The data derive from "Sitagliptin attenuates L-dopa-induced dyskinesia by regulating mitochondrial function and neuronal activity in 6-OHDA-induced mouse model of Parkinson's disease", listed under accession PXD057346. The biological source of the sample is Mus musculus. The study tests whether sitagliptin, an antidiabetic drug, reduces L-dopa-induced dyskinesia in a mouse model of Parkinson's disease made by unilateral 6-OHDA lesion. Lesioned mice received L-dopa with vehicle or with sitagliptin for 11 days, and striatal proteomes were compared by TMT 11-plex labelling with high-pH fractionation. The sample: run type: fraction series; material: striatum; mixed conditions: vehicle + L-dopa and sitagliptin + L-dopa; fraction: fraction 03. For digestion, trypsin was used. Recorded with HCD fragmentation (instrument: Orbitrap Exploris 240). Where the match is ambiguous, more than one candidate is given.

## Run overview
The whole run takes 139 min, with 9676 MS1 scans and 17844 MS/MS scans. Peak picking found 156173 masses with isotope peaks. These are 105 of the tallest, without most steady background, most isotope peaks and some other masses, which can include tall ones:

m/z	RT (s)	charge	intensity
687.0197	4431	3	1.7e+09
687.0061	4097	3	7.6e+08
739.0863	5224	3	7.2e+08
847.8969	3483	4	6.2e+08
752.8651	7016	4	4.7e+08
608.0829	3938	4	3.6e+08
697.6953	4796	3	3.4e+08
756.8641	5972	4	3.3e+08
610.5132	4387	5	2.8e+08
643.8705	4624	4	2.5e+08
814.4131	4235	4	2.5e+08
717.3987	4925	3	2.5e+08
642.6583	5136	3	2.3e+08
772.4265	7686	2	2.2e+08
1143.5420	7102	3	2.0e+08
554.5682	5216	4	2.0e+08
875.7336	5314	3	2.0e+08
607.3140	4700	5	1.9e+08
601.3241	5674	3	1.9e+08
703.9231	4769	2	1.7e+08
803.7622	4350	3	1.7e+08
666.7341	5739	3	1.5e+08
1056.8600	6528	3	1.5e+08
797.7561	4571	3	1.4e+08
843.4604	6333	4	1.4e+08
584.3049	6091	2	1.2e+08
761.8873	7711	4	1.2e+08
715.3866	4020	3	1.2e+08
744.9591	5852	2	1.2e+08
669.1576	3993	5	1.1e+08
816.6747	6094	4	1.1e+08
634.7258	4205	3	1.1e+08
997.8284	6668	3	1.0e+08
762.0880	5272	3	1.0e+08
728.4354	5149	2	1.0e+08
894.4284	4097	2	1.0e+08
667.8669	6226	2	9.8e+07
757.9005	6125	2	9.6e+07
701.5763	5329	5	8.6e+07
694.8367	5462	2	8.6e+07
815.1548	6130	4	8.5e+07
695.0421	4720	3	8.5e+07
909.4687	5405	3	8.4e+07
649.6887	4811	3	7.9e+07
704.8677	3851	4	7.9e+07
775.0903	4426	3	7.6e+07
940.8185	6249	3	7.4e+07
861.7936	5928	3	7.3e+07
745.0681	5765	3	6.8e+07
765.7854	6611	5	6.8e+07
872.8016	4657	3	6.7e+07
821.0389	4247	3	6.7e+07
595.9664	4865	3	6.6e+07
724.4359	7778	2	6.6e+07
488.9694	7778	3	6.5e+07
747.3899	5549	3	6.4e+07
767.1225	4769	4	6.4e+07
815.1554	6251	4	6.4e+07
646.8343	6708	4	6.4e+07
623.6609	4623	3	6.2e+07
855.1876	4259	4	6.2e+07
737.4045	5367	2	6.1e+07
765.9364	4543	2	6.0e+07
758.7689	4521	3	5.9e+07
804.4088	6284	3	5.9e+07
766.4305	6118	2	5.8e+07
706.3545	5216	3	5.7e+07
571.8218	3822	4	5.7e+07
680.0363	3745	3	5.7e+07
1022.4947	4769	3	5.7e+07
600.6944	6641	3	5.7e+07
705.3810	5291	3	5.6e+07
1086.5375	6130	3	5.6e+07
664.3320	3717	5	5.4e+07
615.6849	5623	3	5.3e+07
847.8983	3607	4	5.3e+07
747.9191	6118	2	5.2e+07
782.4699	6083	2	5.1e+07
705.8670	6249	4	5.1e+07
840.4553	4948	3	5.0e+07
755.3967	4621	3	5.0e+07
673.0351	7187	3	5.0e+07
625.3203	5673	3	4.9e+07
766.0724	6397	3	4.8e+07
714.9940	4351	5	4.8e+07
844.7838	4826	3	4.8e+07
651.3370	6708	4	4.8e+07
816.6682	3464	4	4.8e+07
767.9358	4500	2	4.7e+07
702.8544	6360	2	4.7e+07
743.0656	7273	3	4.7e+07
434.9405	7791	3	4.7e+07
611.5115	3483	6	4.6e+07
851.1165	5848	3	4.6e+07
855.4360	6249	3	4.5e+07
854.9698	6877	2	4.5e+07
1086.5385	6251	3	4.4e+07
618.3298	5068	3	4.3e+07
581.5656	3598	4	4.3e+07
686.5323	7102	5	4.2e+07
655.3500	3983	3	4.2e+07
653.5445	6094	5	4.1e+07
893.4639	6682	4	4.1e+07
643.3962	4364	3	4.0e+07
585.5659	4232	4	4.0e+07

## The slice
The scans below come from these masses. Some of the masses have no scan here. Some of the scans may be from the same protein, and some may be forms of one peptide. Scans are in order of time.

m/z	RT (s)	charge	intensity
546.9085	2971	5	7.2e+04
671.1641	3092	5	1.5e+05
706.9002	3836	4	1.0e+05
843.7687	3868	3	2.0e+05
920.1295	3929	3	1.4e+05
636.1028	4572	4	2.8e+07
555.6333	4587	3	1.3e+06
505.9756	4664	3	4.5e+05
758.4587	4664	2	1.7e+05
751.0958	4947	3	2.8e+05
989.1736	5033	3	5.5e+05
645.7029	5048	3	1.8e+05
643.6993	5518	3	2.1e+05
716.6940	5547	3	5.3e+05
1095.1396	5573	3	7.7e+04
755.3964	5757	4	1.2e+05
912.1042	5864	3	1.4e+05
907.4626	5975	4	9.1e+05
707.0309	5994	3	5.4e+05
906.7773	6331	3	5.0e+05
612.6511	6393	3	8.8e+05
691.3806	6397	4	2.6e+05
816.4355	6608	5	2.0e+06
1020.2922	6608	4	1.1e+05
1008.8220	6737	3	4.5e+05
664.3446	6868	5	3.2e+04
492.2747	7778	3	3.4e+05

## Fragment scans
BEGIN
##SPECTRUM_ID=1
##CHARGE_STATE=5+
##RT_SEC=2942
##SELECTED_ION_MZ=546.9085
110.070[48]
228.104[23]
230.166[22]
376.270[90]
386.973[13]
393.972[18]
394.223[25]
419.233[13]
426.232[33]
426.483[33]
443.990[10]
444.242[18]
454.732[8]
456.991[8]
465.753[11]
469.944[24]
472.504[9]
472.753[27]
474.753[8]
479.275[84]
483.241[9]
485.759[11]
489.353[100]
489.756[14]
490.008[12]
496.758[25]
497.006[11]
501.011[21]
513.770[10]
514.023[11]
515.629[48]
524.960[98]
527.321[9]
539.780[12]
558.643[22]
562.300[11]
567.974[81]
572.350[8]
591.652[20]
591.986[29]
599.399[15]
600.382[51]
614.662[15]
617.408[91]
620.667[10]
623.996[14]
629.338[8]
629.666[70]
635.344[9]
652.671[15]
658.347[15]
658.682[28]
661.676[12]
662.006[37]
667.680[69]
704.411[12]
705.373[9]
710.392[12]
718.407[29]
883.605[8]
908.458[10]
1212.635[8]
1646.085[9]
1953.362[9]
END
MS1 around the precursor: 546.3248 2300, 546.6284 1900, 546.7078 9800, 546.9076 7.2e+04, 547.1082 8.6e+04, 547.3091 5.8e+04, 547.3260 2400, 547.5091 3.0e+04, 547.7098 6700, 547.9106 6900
Ranked matches:
1) (tmt)-RTYEEGLK(tmt)HEANNLQLK(tmt), probability 99%
Protein: Stress-induced-phosphoprotein 1 (Stip1, Q60864)
Explained peaks: H immonium (110.070), whole tag (230.166), y1 (376.270), b5²⁺ (454.732), b8³⁺ (479.275), b6²⁺ (483.241), y2 (489.353), b9³⁺ (524.960), b7²⁺ (539.780), b10³⁺ (567.974), b11³⁺ (591.652), b11³⁺ M+1 (591.986), y3-H2O (599.399), y3-NH3 (600.382), y3 (617.408), b12³⁺ (629.666), b13³⁺ (667.680), b14³⁺ (705.373), b8²⁺ (718.407), b5 (908.458)

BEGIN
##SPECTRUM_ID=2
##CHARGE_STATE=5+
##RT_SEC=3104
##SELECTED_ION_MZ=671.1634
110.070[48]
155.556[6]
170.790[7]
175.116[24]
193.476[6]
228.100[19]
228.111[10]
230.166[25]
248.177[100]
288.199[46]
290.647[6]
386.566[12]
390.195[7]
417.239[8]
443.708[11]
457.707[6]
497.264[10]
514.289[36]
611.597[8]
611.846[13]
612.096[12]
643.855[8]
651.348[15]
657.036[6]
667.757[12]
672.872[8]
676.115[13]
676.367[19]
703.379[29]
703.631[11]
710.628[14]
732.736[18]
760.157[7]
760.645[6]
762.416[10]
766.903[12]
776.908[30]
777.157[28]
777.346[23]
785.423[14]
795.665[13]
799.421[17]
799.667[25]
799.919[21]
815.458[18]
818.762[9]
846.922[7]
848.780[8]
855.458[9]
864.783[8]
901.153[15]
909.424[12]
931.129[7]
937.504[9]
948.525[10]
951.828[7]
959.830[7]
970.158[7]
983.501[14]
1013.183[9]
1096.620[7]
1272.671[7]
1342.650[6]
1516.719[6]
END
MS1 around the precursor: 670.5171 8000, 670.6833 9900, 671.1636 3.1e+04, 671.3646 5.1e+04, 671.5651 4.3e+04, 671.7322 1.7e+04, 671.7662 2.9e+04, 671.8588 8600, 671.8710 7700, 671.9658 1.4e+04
Ranked matches: not identified

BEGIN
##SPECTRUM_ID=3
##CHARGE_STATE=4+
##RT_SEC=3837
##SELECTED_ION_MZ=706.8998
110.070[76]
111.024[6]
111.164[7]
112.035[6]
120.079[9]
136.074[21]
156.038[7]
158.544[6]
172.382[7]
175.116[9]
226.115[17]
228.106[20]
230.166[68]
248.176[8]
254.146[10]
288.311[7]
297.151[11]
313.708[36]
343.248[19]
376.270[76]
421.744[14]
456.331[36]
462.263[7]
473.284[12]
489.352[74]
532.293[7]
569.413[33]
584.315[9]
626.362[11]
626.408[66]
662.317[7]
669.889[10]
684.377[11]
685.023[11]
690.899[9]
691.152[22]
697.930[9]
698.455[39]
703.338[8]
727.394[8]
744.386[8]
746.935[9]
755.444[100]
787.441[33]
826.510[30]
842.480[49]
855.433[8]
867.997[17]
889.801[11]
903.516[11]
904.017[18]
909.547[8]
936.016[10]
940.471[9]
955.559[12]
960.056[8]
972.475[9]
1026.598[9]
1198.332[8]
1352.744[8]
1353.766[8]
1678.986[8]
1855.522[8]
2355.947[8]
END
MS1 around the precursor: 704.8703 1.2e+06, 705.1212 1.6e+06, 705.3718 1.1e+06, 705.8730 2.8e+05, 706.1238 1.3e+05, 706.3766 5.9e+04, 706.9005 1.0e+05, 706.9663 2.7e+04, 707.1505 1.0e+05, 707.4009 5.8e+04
Ranked matches:
1) (tmt)-LILEQM(ox)QK(tmt)DPQALSEHLK(tmt), probability 99%
Protein: Stress-induced-phosphoprotein 1 (Stip1, Q60864)
Explained peaks: H immonium (110.070), internal PQ (226.115), whole tag (230.166), internal PQA (297.151), y3²⁺ (313.708), b1 (343.248), y1 (376.270), y5²⁺ (421.744), b2 (456.331), internal K(tmt)D (473.284), y2 (489.352), b3 (569.413), y9²⁺ (626.362), y3 (626.408), precursor-CH4SO⁴⁺ (690.899), precursor-CH4SO⁴⁺ M+1 (691.152), b4 (698.455), y4 (755.444), b9²⁺ (787.441), b5 (826.510), y5 (842.480), b6-CH4SO (909.547), y6 (955.559), y7 (1026.598)

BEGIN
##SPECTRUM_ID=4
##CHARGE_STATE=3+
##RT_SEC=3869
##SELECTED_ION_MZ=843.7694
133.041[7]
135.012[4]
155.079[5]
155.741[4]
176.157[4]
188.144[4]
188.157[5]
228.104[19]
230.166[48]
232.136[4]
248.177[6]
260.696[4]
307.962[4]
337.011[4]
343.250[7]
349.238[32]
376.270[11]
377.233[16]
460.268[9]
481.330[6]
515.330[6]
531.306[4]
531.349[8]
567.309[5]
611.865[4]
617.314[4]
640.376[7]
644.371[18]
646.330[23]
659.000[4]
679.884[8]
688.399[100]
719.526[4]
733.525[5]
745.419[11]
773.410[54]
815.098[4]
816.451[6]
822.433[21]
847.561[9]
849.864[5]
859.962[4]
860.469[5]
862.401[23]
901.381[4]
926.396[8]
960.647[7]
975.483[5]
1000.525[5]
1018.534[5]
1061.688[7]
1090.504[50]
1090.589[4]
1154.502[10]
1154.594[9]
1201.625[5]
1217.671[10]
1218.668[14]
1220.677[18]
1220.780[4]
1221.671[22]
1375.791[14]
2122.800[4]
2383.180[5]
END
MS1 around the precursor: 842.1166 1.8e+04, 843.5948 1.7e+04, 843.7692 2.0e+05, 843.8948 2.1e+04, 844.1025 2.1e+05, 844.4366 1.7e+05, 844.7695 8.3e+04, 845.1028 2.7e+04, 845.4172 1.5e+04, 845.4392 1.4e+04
Ranked matches:
1) (tmt)-FM(ox)ADTDLDPGC(cam)TLNK(tmt)K(tmt), probability 99%
Protein: Threonine--tRNA ligase 1, cytoplasmic (Tars1, Q9D0R2)
Explained peaks: C(cam) immonium (133.041), whole tag (230.166), a1 (349.238), y1 (376.270), b1 (377.233), b2-CH4SO (460.268), b3-CH4SO (531.306), y5²⁺ (531.349), a3 (567.309), b4-CH4SO (646.330), y8-NH3²⁺ (679.884), y8²⁺ (688.399), y2 (733.525), precursor-CH4SO³⁺ (822.433), y3 (847.561), y11²⁺ (859.962), y11²⁺ M+1 (860.469), b6-CH4SO (862.401), b6 (926.396), y4 (960.647), b7-CH4SO (975.483), y5 (1061.688), b8-CH4SO (1090.504), b8 (1154.502), y8 (1375.791)

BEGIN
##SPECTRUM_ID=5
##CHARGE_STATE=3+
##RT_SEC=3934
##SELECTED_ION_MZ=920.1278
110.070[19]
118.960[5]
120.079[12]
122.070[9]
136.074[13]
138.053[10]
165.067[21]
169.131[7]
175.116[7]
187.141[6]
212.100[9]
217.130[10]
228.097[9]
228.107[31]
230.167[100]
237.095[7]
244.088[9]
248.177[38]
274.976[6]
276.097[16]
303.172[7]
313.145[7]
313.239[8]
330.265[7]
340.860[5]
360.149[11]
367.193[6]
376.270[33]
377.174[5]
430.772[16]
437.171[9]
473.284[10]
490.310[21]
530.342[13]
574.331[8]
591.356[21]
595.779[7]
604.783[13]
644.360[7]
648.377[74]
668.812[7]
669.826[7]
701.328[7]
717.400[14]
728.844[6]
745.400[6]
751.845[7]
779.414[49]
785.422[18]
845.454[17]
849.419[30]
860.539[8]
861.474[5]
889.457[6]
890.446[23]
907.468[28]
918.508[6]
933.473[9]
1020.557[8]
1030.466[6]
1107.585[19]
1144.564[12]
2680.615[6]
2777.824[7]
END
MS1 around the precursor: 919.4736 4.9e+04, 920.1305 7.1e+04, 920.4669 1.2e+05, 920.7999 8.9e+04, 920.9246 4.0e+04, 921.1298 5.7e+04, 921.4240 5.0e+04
Ranked matches:
1) M(ox)QTDK(tmt)PFDQTTISLQMGTNK(tmt), probability 99%
Protein: Calponin-3 (Cnn3, Q9DAW9)
Explained peaks: F immonium (120.079), b2-CH4SO (212.100), whole tag (230.167), b2 (276.097), b3-CH4SO (313.145), internal PFD (360.149), y1 (376.270), y2-NH3 (473.284), y2 (490.310), y3-NH3 (574.331), y3 (591.356), b8-H2O²⁺ (595.779), b8²⁺ (604.783), y4 (648.377), b9²⁺ (668.812), internal DK(tmt)PF (717.400), y5 (779.414), b5-CH4SO (785.422), b5 (849.419), y6-H2O (889.457), y6-NH3 (890.446), y6 (907.468), y7 (1020.557), y8 (1107.585), b8-CH4SO (1144.564)

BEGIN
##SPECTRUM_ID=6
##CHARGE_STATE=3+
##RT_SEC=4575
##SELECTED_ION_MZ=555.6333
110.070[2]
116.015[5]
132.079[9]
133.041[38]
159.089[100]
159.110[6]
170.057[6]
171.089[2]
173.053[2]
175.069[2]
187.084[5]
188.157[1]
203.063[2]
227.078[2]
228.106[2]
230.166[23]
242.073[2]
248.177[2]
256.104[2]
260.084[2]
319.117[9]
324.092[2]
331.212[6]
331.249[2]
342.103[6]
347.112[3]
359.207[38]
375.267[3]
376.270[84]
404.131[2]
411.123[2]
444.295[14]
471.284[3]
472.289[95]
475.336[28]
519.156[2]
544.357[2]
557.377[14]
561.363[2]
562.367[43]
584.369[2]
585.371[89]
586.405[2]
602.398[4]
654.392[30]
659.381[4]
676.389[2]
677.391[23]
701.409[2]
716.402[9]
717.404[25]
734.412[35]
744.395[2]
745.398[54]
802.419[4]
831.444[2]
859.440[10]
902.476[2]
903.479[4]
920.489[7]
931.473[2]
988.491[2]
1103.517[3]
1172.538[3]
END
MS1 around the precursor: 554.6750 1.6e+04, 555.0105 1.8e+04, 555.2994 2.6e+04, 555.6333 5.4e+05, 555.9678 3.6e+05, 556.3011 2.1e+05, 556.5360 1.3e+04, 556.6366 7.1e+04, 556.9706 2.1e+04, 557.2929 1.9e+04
Ranked matches:
1) (tmt)-ELIC(cam)WGDSVK(tmt), probability 99%
Protein: Glycogen debranching enzyme (Agl, F8VPN4)
Explained peaks: C(cam) immonium (133.041), W immonium (159.089), internal GD (173.053), internal DS-CO (175.069), internal DS (203.063), whole tag (230.166), internal GDS-H2O (242.073), internal GDS (260.084), internal C(cam)W-CO (319.117), a1 (331.212), internal C(cam)W (347.112), b1 (359.207), y1 (376.270), internal C(cam)WG (404.131), a2 (444.295), b2 (472.289), y2 (475.336), internal C(cam)WGD (519.156), y3-H2O (544.357), a3 (557.377), y3 (562.367), b3 (585.371), y4-H2O (659.381), y4 (677.391), y5-H2O (716.402), a4 (717.404), y5 (734.412), b4 (745.398), y6-H2O (902.476), a5 (903.479), y6 (920.489), b5 (931.473), b6 (988.491), b7 (1103.517), b8-H2O (1172.538)

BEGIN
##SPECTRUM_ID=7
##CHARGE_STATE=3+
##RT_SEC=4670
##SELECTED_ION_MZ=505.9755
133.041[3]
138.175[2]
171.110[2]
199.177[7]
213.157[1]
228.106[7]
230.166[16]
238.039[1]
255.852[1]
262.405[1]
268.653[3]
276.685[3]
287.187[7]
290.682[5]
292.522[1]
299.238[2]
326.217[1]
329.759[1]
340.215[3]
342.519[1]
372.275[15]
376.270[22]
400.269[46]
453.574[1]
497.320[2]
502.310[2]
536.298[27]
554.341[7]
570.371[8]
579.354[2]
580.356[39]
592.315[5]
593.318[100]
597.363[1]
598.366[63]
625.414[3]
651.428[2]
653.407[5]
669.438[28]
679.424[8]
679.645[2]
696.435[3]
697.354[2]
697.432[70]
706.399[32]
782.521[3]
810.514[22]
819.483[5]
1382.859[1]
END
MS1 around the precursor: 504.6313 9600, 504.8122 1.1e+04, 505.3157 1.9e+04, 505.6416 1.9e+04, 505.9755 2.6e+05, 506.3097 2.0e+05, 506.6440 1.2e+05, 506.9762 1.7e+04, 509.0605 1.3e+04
Ranked matches:
1) (tmt)-GIPTVLIGC(cam)K(tmt), probability 99%
Protein: Rho-related GTP-binding protein RhoF (Rhof, Q8BYP3)
Explained peaks: C(cam) immonium (133.041), internal IG (171.110), internal VL (213.157), whole tag (230.166), y2²⁺ (268.653), b1 (287.187), a2 (372.275), y1 (376.270), b2 (400.269), b3 (497.320), y2 (536.298), a4 (570.371), b4-H2O (580.356), y3 (593.318), b4 (598.366), a5 (669.438), b5-H2O (679.424), b5 (697.432), y4 (706.399), a6 (782.521), b6 (810.514), y5 (819.483)

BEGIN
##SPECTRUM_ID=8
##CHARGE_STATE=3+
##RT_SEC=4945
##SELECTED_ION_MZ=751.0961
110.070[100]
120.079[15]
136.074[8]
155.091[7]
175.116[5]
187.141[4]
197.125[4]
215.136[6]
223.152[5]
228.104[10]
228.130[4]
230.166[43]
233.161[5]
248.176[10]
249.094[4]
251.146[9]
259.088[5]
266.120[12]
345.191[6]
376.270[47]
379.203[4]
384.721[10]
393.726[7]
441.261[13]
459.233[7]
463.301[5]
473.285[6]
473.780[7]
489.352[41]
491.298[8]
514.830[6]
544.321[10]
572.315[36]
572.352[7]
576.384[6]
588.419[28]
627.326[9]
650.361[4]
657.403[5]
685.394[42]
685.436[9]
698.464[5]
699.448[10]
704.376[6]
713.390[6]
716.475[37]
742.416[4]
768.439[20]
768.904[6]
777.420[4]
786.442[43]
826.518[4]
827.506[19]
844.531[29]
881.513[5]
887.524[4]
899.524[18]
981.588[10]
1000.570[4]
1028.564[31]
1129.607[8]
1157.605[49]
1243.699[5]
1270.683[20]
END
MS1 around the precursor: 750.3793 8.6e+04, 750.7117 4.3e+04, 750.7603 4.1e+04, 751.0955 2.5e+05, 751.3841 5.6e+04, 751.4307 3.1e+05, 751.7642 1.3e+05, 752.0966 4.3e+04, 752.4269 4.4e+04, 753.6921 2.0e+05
Ranked matches:
1) (tmt)-N(deam)GGLITLEELHQQVLK(tmt), probability 99%
Protein: Vacuolar-sorting protein SNF8 (Snf8, Q9CZ28)
Explained peaks: H immonium (110.070), internal IT-CO (187.141), internal IT-H2O (197.125), internal IT (215.136), internal LH-CO (223.152), internal QV (228.130), whole tag (230.166), internal LH (251.146), internal EE (259.088), internal HQ (266.120), b1 (345.191), y1 (376.270), internal LHQ (379.203), b3 (459.233), y2 (489.352), y6²⁺ (491.298), a4 (544.321), b4 (572.315), y3 (588.419), a5 (657.403), b5 (685.394), y4-H2O (698.464), y4-NH3 (699.448), b11²⁺ (704.376), y4 (716.475), b6-H2O (768.439), b6 (786.442), y5-NH3 (827.506), y5 (844.531), b7-H2O (881.513), b7 (899.524), y6 (981.588), a8 (1000.570), b8 (1028.564), a9 (1129.607), b9 (1157.605), b10 (1270.683)

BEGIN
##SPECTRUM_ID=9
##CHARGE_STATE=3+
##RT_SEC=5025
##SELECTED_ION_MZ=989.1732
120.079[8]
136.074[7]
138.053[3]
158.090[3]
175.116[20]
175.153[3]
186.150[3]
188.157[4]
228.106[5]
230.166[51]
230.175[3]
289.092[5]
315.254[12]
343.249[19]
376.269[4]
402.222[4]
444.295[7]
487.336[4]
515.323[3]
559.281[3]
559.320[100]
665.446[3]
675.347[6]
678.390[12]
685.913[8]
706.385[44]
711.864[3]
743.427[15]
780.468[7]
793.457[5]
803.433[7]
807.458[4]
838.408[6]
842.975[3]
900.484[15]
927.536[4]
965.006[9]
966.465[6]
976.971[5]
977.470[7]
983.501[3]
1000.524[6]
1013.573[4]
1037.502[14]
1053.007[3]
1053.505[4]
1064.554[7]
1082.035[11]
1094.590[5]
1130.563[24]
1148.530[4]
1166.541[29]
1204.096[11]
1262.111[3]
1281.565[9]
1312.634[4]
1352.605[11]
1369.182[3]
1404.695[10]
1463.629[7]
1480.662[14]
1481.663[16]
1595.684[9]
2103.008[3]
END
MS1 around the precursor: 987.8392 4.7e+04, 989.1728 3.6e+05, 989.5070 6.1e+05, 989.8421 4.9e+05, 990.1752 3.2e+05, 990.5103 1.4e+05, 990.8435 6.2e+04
Ranked matches:
1) (tmt)-LTDFPPIK(tmt)DQADEAQYC(cam)QLVR, probability 99%
Protein: Branched-chain alpha-ketoacid dehydrogenase kinase (Bckdk, O55028)
Explained peaks: F immonium (120.079), Y immonium (136.074), y1-NH3 (158.090), y1 (175.116), whole tag (230.166), internal C(cam)Q (289.092), a1 (315.254), b1 (343.249), b2 (444.295), y4 (515.323), b3 (559.320), internal PPIK(tmt) (665.446), y5 (675.347), a4 (678.390), b8²⁺ (685.913), b4 (706.385), b9²⁺ (743.427), internal PPIK(tmt)D (780.468), b5 (803.433), b10²⁺ (807.458), y6 (838.408), b11²⁺ (842.975), b12²⁺ (900.484), b13²⁺ (965.006), y7 (966.465), y14²⁺ (976.971), y14²⁺ M+1 (977.470), precursor-NH3³⁺ (983.501), b14²⁺ (1000.524), b7 (1013.573), y8 (1037.502), b15²⁺ (1064.554), y16²⁺ (1082.035), y17²⁺ (1130.563), y9-H2O (1148.530), y9 (1166.541), y18²⁺ (1204.096), y10 (1281.565), y11 (1352.605), y12-NH3 (1463.629), y12 (1480.662), y12 M+1 (1481.663), y13 (1595.684)

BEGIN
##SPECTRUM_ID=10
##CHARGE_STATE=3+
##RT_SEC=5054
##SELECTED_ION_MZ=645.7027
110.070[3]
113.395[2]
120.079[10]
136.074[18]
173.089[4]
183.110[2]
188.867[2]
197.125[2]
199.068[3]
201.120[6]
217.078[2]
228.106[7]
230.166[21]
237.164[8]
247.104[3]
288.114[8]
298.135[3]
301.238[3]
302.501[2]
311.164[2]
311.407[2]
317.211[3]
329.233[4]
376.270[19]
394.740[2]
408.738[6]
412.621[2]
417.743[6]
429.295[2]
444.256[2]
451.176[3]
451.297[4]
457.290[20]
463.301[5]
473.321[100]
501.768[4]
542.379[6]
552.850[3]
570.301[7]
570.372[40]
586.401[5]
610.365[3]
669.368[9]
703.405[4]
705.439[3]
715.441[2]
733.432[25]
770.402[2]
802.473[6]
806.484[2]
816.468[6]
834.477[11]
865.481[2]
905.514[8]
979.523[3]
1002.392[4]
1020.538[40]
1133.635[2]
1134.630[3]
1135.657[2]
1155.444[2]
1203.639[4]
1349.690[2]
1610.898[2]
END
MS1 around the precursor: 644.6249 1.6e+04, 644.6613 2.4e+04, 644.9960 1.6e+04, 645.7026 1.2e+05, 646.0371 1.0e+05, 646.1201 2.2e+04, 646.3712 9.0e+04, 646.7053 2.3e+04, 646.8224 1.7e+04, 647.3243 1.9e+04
Ranked matches:
1) (tmt)-VQIYTADISEIPK(tmt), probability 99%
Protein: Histone-lysine N-methyltransferase NSD2 (Nsd2, Q8BVE8)
Explained peaks: Y immonium (136.074), internal TA (173.089), internal IS-H2O (183.110), internal SE-H2O (199.068), internal IS (201.120), internal SE (217.078), whole tag (230.166), y2²⁺ (237.164), internal TAD (288.114), a1 (301.238), b1 (329.233), y1 (376.270), a2 (429.295), internal YTAD (451.176), b2 (457.290), y2 (473.321), a3 (542.379), b3 (570.372), y3 (586.401), a4 (705.439), y4 (715.441), b4 (733.432), y5 (802.473), a5 (806.484), b5-H2O (816.468), b5 (834.477), b6 (905.514), b7 (1020.538), b10 (1349.690)

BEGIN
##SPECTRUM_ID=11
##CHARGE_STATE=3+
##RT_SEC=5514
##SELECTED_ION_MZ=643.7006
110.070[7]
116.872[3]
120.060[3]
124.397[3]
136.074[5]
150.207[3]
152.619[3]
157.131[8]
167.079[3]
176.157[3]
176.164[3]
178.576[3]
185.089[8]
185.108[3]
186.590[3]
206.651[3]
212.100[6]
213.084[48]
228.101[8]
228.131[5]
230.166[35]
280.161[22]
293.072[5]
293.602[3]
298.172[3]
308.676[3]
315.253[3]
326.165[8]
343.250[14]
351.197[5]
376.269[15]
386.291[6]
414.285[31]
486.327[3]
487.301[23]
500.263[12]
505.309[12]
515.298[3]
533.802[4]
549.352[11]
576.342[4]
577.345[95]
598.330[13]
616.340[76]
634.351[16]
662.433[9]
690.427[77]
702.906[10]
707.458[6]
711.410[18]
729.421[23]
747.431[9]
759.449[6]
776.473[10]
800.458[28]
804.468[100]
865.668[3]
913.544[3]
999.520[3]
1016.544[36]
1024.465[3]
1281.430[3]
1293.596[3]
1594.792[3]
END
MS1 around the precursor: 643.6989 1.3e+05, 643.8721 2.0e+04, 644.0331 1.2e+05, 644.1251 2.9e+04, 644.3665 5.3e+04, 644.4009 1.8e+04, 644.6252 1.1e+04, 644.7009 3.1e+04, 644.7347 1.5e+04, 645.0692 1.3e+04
Ranked matches: unidentified

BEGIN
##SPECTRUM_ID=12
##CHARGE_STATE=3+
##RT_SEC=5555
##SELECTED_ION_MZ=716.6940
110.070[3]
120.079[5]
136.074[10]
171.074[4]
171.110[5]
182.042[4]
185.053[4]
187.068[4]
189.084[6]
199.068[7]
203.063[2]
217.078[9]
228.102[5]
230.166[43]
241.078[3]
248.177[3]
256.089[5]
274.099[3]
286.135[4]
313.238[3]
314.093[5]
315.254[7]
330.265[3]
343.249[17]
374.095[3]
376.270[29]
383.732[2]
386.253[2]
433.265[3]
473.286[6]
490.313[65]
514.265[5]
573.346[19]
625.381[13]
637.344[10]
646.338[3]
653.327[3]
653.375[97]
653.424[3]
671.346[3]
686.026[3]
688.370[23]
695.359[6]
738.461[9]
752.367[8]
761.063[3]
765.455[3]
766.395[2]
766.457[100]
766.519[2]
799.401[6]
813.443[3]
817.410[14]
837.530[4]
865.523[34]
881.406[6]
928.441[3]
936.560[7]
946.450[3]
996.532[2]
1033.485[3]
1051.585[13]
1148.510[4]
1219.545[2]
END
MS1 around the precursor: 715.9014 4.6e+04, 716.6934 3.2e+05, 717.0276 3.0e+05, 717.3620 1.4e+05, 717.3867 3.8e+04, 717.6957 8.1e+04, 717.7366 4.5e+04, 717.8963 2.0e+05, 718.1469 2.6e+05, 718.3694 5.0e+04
Ranked matches:
1) (tmt)-IFYLVADSEEDM(ox)NK(tmt), probability 99%
Protein: GRB2-associated-binding protein 1 (Gab1, Q9QYY0)
Explained peaks: F immonium (120.079), Y immonium (136.074), internal VA (171.110), internal DS-H2O (185.053), internal AD (187.068), internal SE-CO (189.084), internal SE-H2O (199.068), internal DS (203.063), internal SE (217.078), whole tag (230.166), internal ADS-H2O (256.089), internal ADS (274.099), internal VAD (286.135), a1 (315.254), b1 (343.249), y1 (376.270), y2-NH3 (473.286), b2 (490.313), y3-CH4SO (573.346), a3 (625.381), y3 (637.344), b3 (653.375), y4-CH4SO (688.370), precursor-CH4SO³⁺ (695.359), a4 (738.461), y4 (752.367), b4 (766.457), y5-CH4SO (817.410), a5 (837.530), b5 (865.523), y5 (881.406), b6 (936.560), y6-CH4SO (946.450), y7-CH4SO (1033.485), b7 (1051.585), y8-CH4SO (1148.510), y9-CH4SO (1219.545)

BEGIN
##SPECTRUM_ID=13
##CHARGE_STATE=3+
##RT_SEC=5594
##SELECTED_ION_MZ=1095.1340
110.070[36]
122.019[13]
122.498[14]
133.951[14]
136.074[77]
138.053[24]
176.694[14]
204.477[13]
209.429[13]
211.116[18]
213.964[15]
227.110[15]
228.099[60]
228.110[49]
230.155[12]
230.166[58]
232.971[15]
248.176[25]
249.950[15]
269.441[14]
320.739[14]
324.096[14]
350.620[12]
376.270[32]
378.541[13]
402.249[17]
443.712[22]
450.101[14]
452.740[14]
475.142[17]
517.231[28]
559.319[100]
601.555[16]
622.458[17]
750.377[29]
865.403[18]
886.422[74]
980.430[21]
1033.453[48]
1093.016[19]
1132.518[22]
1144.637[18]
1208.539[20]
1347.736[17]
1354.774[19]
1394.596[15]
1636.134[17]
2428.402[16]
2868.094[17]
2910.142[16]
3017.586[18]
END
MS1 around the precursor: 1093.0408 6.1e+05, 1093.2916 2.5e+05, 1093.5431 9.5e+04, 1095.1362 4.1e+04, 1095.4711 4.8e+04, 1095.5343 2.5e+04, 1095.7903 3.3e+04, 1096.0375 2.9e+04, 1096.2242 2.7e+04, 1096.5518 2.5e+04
Ranked matches:
1) (tmt)-TLDPDDM(ox)VYC(cam)GVYDN(deam)ALDN(deam)DNYNLAR, probability 75%
2) (tmt)-TLDPDDM(ox)VYC(cam)GVYDNALDN(deam)DNYNLAR with an M+1 precursor, probability 10%
Either deamidation, or the instrument picked a heavier isotope.
Protein: Glycogen debranching enzyme (Agl, F8VPN4)
Explained peaks (best match): Y immonium (136.074), whole tag (230.166), internal PDDM(ox) (475.142), b3 (559.319), y6 (750.377), y7 (865.403), b6 (886.422), y8 (980.430), b7 (1033.453), b8 (1132.518), y10 (1208.539), y12 (1394.596)

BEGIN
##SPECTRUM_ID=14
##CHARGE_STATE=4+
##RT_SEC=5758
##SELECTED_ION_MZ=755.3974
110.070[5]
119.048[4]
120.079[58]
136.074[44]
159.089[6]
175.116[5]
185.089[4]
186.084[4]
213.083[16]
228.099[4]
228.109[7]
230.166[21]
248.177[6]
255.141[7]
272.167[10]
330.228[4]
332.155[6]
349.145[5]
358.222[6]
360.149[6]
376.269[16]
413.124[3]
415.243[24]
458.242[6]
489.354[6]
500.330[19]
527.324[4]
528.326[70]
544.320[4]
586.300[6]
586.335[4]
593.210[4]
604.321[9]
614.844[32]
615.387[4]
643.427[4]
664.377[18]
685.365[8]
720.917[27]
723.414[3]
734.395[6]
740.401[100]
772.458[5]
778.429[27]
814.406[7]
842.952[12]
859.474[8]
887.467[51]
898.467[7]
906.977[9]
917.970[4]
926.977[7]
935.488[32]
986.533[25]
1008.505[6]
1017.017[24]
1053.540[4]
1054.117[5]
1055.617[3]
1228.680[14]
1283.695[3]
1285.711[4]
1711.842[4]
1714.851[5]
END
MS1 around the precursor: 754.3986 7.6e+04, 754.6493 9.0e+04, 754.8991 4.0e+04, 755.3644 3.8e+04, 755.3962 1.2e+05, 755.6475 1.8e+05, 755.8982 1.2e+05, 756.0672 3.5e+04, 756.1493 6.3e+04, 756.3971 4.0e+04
Ranked matches:
1) (tmt)-QGIPDFVYGQEDLVGK(tmt)EVQWPR, probability 99%
Protein: GDP-D-glucose phosphorylase 1 (Gdpgp1, Q3TLS3)
Explained peaks: F immonium (120.079), Y immonium (136.074), W immonium (159.089), y1 (175.116), internal PD-CO (185.089), internal GQ (186.084), internal PD (213.083), whole tag (230.166), y2-NH3 (255.141), y2 (272.167), a1 (330.228), internal YGQ (349.145), b1 (358.222), internal PDF (360.149), b2 (415.243), y3 (458.242), a3 (500.330), b3 (528.326), internal GK(tmt)E (544.320), y4 (586.300), y7²⁺ (586.335), y8²⁺ (614.844), y9²⁺ (664.377), y5 (685.365), y10²⁺ (720.917), b5 (740.401), y11²⁺ (778.429), y6 (814.406), y12²⁺ (842.952), a6 (859.474), b6 (887.467), y13-NH3²⁺ (898.467), y13²⁺ (906.977), y14-NH3²⁺ (926.977), y14²⁺ (935.488), b7 (986.533), y15-NH3²⁺ (1008.505), y15²⁺ (1017.017), y8 (1228.680)

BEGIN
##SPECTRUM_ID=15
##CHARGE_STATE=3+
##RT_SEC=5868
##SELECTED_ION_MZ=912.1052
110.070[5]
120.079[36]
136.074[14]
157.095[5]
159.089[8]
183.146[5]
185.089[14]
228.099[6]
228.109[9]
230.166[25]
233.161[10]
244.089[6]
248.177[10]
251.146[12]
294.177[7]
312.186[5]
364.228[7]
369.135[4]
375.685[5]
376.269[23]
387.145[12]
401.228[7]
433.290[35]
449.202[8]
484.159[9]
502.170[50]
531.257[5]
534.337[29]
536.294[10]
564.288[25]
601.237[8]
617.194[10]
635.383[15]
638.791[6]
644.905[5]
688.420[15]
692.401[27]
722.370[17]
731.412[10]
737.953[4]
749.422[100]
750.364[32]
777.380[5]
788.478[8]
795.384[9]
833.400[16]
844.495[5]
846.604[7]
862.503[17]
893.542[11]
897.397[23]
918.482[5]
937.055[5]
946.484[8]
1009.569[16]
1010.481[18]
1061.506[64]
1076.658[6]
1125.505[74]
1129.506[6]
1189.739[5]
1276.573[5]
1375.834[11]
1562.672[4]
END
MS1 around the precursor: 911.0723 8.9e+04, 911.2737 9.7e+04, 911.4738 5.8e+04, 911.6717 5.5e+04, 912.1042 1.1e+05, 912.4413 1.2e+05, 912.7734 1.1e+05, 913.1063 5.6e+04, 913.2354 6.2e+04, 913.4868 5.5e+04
Ranked matches:
1) (tmt)-GNYWM(ox)LDPSSDDVFIGGTTGK(tmt), probability 99%
Protein: Forkhead box protein G1 (Foxg1, Q60987)
Explained peaks: F immonium (120.079), Y immonium (136.074), internal PS-CO (157.095), W immonium (159.089), internal PS (185.089), whole tag (230.166), y1 (376.269), internal DPSS (387.145), b2 (401.228), y2 (433.290), internal PSSDD (502.170), y3 (534.337), a3 (536.294), b3 (564.288), internal PSSDDV (601.237), y4 (635.383), y5 (692.401), a4 (722.370), y6-H2O (731.412), y6 (749.422), b4 (750.364), b5-CH4SO (833.400), y7-H2O (844.495), y7 (862.503), b5 (897.397), b6-CH4SO (946.484), y8 (1009.569), b6 (1010.481), b7-CH4SO (1061.506), b7 (1125.505), b12-CH4SO (1562.672)

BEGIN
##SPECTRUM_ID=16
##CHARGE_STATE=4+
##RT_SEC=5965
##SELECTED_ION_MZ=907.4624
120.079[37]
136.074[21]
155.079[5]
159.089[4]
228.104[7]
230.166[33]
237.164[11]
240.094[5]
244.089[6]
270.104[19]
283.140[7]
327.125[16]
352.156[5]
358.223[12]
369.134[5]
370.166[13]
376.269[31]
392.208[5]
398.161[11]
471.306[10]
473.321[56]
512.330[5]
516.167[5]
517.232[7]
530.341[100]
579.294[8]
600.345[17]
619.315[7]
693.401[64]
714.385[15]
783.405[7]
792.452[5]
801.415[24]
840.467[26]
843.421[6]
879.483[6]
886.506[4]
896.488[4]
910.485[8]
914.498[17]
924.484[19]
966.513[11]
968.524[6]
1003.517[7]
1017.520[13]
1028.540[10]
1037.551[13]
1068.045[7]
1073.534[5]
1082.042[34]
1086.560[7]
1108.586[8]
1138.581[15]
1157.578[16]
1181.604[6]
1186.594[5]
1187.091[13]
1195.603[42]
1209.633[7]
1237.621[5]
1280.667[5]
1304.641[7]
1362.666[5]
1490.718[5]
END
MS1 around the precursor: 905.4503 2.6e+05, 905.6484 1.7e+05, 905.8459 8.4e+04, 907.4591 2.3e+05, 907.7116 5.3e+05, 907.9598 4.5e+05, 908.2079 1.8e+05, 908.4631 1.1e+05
Ranked matches:
1) (tmt)-QLENSLNEFGEK(tmt)WELNPGDGAFYGPK(tmt), probability 99%
Protein: Threonine--tRNA ligase 1, cytoplasmic (Tars1, Q9D0R2)
Explained peaks: F immonium (120.079), Y immonium (136.074), internal PG (155.079), W immonium (159.089), whole tag (230.166), y2²⁺ (237.164), internal EN (244.089), internal PGD (270.104), internal PGDG (327.125), b1 (358.223), y1 (376.269), internal PGDGA (398.161), b2 (471.306), y2 (473.321), y3-H2O (512.330), y3 (530.341), b3 (600.345), y10²⁺ (619.315), y4 (693.401), b4 (714.385), b5-H2O (783.405), b5 (801.415), y5 (840.467), a6 (886.506), b6-H2O (896.488), b6 (914.498), b12²⁺ (924.484), y7 (968.524), b13²⁺ (1017.520), b7 (1028.540), b14-NH3²⁺ (1073.534), b14²⁺ (1082.042), b15²⁺ (1138.581), b8 (1157.578), b16-H2O²⁺ (1186.594), b16-NH3²⁺ (1187.091), b16²⁺ (1195.603), y10 (1237.621), b9 (1304.641), b11 (1490.718)

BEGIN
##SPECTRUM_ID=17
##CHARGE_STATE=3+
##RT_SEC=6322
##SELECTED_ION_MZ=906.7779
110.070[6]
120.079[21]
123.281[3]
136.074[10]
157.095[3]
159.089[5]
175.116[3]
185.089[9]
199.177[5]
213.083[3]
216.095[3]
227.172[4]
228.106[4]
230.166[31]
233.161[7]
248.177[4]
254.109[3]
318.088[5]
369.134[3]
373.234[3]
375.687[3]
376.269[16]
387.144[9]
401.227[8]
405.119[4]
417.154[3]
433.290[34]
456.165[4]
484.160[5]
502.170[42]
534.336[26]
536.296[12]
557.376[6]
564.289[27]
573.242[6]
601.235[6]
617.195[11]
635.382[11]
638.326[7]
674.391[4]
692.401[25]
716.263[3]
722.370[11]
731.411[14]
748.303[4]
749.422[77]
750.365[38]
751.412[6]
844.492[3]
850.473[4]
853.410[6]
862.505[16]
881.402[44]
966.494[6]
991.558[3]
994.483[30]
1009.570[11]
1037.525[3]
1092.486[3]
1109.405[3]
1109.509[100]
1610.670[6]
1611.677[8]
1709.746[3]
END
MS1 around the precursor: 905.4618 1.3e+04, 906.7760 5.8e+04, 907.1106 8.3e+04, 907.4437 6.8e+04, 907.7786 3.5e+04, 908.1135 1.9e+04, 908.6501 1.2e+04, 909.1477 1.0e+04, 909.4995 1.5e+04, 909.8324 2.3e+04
Against scan 15, the neutral mass is about 15.98 Da lighter. Recurring here: scan 15's y1, y2, y3, y4, y5, y6, y7 and y8. Shifted by that mass: that scan's b5 to 881.402, b6 to 994.483, b7 to 1109.509.
Ranked matches:
1) (tmt)-GNYWMLDPSSDDVFIGGTTGK(tmt), probability 99%
Protein: Forkhead box protein G1 (Foxg1, Q60987)
Explained peaks: F immonium (120.079), Y immonium (136.074), internal PS-CO (157.095), W immonium (159.089), internal PS (185.089), internal DP (213.083), internal GGT (216.095), whole tag (230.166), internal SDD (318.088), a2 (373.234), y1 (376.269), internal DPSS (387.144), b2 (401.227), internal SSDD (405.119), internal SDDV (417.154), y2 (433.290), internal PSSDD (502.170), y3 (534.336), a3 (536.296), b3 (564.289), internal PSSDDV (601.235), y4 (635.382), y5-H2O (674.391), y5 (692.401), a4 (722.370), y6-H2O (731.411), y6 (749.422), b4 (750.365), y7-H2O (844.492), a5 (853.410), y7 (862.505), b5 (881.402), a6 (966.494), y8-H2O (991.558), b6 (994.483), y8 (1009.570), b7-NH3 (1092.486), b7 (1109.509), b12 (1610.670), b12 M+1 (1611.677), b13 (1709.746)

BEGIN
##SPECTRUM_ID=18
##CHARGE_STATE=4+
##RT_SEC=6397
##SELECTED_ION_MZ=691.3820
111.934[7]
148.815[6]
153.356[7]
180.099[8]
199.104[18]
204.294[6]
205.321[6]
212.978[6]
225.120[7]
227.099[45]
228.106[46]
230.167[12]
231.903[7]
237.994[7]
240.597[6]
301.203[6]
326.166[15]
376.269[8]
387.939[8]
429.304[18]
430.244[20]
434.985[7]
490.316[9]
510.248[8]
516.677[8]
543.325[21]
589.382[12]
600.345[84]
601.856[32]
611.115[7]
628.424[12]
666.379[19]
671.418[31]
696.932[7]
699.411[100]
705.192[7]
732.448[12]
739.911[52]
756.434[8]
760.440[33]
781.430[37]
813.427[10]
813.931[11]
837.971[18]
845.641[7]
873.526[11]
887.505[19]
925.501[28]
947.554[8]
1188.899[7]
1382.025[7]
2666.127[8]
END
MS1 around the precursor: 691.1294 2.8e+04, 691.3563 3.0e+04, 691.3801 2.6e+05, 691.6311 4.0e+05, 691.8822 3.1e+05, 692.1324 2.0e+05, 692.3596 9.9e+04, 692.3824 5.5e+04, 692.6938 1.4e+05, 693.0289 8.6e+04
Ranked matches:
1) (tmt)-AELGVPEVLM(ox)FETEDLVLRK(tmt), probability 99%
Protein: GAS2-like protein 1 (Gas2l1, Q8JZP9)
Explained peaks: internal PE-CO (199.104), internal PE (227.099), whole tag (230.167), b1 (301.203), internal VPE (326.166), y1 (376.269), y5²⁺ (429.304), b2 (430.244), b3 (543.325), b4 (600.345), y8²⁺ (601.856), y3-NH3 (628.424), y9²⁺ (666.379), a5 (671.418), b5 (699.411), y10²⁺ (739.911), y11-CH4SO²⁺ (781.430), y11²⁺ (813.427), y11²⁺ M+1 (813.931), b7 (925.501)

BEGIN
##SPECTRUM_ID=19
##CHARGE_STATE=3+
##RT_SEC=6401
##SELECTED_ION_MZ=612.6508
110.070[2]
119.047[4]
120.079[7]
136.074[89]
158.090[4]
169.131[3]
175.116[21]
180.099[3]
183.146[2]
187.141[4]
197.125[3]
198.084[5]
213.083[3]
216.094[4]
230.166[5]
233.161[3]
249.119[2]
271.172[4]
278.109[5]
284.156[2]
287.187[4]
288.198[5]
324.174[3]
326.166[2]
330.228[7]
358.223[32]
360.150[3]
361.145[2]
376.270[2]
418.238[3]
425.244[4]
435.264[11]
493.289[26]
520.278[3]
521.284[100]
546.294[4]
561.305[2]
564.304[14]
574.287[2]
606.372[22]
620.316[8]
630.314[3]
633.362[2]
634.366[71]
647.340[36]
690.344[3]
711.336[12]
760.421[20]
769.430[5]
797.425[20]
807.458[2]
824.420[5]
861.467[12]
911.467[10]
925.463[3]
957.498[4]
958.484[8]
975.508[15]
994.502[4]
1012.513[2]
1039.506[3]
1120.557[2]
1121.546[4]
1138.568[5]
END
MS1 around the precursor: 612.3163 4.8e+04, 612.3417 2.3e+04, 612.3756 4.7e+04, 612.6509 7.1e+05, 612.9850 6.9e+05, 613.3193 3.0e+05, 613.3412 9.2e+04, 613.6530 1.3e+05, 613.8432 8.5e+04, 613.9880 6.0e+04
Ranked matches:
1) (tmt)-GAYIYNTLM(ox)EFIR, probability 99%
Protein: Threonine--tRNA ligase 1, cytoplasmic (Tars1, Q9D0R2)
Explained peaks: F immonium (120.079), Y immonium (136.074), y1-NH3 (158.090), y1 (175.116), internal NT-H2O (198.084), internal NT (216.094), whole tag (230.166), y2-NH3 (271.172), internal YN (278.109), b1 (287.187), y2 (288.198), a2 (330.228), b2 (358.223), y3-NH3 (418.238), y3 (435.264), a3 (493.289), b3 (521.284), y4-H2O (546.294), y4 (564.304), a4 (606.372), b4 (634.366), y5-CH4SO (647.340), y5 (711.336), y6-CH4SO (760.421), a5 (769.430), b5 (797.425), y6 (824.420), y7-CH4SO (861.467), b6 (911.467), y7 (925.463), y8-CH4SO (975.508), b7-H2O (994.502), b7 (1012.513), y8 (1039.506), y9-CH4SO (1138.568)

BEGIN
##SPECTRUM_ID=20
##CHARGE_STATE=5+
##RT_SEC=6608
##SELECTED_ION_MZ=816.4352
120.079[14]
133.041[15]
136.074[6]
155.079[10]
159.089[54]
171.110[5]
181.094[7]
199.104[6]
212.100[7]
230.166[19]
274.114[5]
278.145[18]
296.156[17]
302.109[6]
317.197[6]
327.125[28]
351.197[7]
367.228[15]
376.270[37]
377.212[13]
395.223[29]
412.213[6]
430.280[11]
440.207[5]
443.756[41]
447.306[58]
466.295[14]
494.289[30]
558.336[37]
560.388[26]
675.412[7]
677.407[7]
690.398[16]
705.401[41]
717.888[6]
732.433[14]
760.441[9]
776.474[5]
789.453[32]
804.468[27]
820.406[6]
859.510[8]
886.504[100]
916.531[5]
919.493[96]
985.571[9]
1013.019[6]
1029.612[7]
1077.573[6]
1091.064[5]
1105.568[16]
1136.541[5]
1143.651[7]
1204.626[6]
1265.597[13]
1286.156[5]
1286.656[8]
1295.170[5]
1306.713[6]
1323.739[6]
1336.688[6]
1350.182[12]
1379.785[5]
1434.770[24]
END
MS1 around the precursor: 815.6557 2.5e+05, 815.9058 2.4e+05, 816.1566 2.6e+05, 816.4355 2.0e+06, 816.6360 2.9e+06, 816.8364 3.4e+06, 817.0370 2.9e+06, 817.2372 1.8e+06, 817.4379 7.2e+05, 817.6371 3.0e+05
Ranked matches:
1) (tmt)-SIQFVDWC(cam)PTGFK(tmt)VGINYQPPTVVPGGDLAK(tmt), probability 99%
Protein: Tubulin alpha-1B chain (Tuba1b, P05213) (or a close relative)
Explained peaks: F immonium (120.079), C(cam) immonium (133.041), Y immonium (136.074), internal PG (155.079), W immonium (159.089), internal GI (171.110), internal PT-H2O (181.094), internal PT (199.104), internal PGG (212.100), whole tag (230.166), internal DW-CO (274.114), internal PPT-H2O (278.145), internal PPT (296.156), internal DW (302.109), b1 (317.197), internal PGGD (327.125), y1 (376.270), internal PPTV (395.223), b2 (430.280), internal PGGDL (440.207), y7²⁺ (443.756), y2 (447.306), internal PPTVV (494.289), b3 (558.336), y3 (560.388), y4 (675.412), a4 (677.407), y12²⁺ (690.398), b4 (705.401), y5 (732.433), internal PTGFK(tmt) (760.441), a5 (776.474), y6 (789.453), b5 (804.468), internal PTGFK(tmt)V (859.510), y7 (886.504), b6 (919.493), y8 (985.571), b13²⁺ (1013.019), a7 (1077.573), b15²⁺ (1091.064), b7 (1105.568), b17²⁺ (1204.626), b8 (1265.597), b18²⁺ (1286.156), b18²⁺ M+1 (1286.656), b19²⁺ (1350.182), y12 (1379.785)

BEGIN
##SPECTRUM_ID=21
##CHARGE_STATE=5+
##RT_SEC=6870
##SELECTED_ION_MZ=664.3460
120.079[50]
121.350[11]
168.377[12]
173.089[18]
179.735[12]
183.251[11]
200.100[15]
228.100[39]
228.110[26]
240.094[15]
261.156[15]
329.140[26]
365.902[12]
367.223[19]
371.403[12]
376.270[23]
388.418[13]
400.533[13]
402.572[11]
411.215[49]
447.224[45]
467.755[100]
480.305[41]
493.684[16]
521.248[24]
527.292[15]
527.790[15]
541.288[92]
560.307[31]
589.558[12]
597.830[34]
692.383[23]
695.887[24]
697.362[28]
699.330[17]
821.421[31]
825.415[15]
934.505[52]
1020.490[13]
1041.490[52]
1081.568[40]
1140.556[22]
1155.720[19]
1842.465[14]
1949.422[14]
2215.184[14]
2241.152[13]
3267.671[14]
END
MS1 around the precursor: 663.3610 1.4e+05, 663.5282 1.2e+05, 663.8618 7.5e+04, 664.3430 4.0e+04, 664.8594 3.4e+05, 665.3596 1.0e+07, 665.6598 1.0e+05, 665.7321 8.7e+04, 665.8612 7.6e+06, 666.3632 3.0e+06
Ranked matches:
1) (tmt)-HIPDEIFLLTAEQIAQEVSEQHLSQGR, probability 99%
Protein: NADP-dependent malic enzyme, mitochondrial (Me3, Q8BMF3)
Explained peaks: F immonium (120.079), internal TA (173.089), internal AQ (200.100), internal IF (261.156), internal AEQ (329.140), b1 (367.223), b5²⁺ (411.215), y4 (447.224), b6²⁺ (467.755), b2 (480.305), y9²⁺ (521.248), b7²⁺ (541.288), y5 (560.307), b8²⁺ (597.830), b4 (692.383), b10-H2O²⁺ (695.887), y6 (697.362), y12²⁺ (699.330), b5 (821.421), y7 (825.415), b6 (934.505), y9 (1041.490), b7 (1081.568), y10 (1140.556)

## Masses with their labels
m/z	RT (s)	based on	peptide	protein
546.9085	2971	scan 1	(tmt)-RTYEEGLK(tmt)HEANNLQLK(tmt)	Stip1
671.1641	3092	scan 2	unlabelled	-
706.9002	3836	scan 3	(tmt)-LILEQM(ox)QK(tmt)DPQALSEHLK(tmt)	Stip1
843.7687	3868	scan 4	(tmt)-FM(ox)ADTDLDPGC(cam)TLNK(tmt)K(tmt)	Tars1
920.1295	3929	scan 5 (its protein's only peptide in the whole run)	M(ox)QTDK(tmt)PFDQTTISLQMGTNK(tmt)	Cnn3 (rests on one peptide)
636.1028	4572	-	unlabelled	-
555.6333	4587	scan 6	(tmt)-ELIC(cam)WGDSVK(tmt)	Agl
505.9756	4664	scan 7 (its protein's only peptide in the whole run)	(tmt)-GIPTVLIGC(cam)K(tmt)	Rhof (rests on one peptide)
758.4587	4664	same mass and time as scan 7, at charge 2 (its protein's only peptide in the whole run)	(tmt)-GIPTVLIGC(cam)K(tmt)	Rhof (rests on one peptide)
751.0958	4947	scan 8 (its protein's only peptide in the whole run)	(tmt)-N(deam)GGLITLEELHQQVLK(tmt)	Snf8 (rests on one peptide)
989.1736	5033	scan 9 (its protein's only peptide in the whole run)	(tmt)-LTDFPPIK(tmt)DQADEAQYC(cam)QLVR	Bckdk (rests on one peptide)
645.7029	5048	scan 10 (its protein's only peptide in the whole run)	(tmt)-VQIYTADISEIPK(tmt)	Nsd2 (rests on one peptide)
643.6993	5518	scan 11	unlabelled	-
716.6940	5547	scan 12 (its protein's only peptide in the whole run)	(tmt)-IFYLVADSEEDM(ox)NK(tmt)	Gab1 (rests on one peptide)
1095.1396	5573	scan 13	(tmt)-TLDPDDM(ox)VYC(cam)GVYDN(deam)ALDN(deam)DNYNLAR (uncertain)	Agl
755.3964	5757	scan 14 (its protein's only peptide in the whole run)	(tmt)-QGIPDFVYGQEDLVGK(tmt)EVQWPR	Gdpgp1 (rests on one peptide)
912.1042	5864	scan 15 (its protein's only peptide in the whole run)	(tmt)-GNYWM(ox)LDPSSDDVFIGGTTGK(tmt)	Foxg1 (rests on one peptide)
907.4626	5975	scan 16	(tmt)-QLENSLNEFGEK(tmt)WELNPGDGAFYGPK(tmt)	Tars1
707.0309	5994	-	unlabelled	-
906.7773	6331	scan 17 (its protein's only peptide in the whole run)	(tmt)-GNYWMLDPSSDDVFIGGTTGK(tmt)	Foxg1 (rests on one peptide)
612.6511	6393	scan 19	(tmt)-GAYIYNTLM(ox)EFIR	Tars1
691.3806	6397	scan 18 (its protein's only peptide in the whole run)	(tmt)-AELGVPEVLM(ox)FETEDLVLRK(tmt)	Gas2l1 (rests on one peptide)
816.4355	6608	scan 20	(tmt)-SIQFVDWC(cam)PTGFK(tmt)VGINYQPPTVVPGGDLAK(tmt)	Tuba1b (or a close relative)
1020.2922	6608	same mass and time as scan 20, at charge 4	(tmt)-SIQFVDWC(cam)PTGFK(tmt)VGINYQPPTVVPGGDLAK(tmt)	Tuba1b (or a close relative)
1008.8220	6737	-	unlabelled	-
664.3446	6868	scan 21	(tmt)-HIPDEIFLLTAEQIAQEVSEQHLSQGR	Me3
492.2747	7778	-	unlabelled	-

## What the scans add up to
- Scans 1 and 3: 2 peptides of Stress-induced-phosphoprotein 1 (Stip1, Q60864). These scans cover residues 93-109 and 506-523 of its 543 residues.
- Scans 4, 16 and 19: 3 peptides of Threonine--tRNA ligase 1, cytoplasmic (Tars1, Q9D0R2). These scans cover residues 348-360, 517-542 and 645-660 of its 722 residues.
- Scans 6 and 13: 2 peptides of Glycogen debranching enzyme (Agl, F8VPN4). These scans cover residues 483-492 and 1416-1441 of its 1532 residues.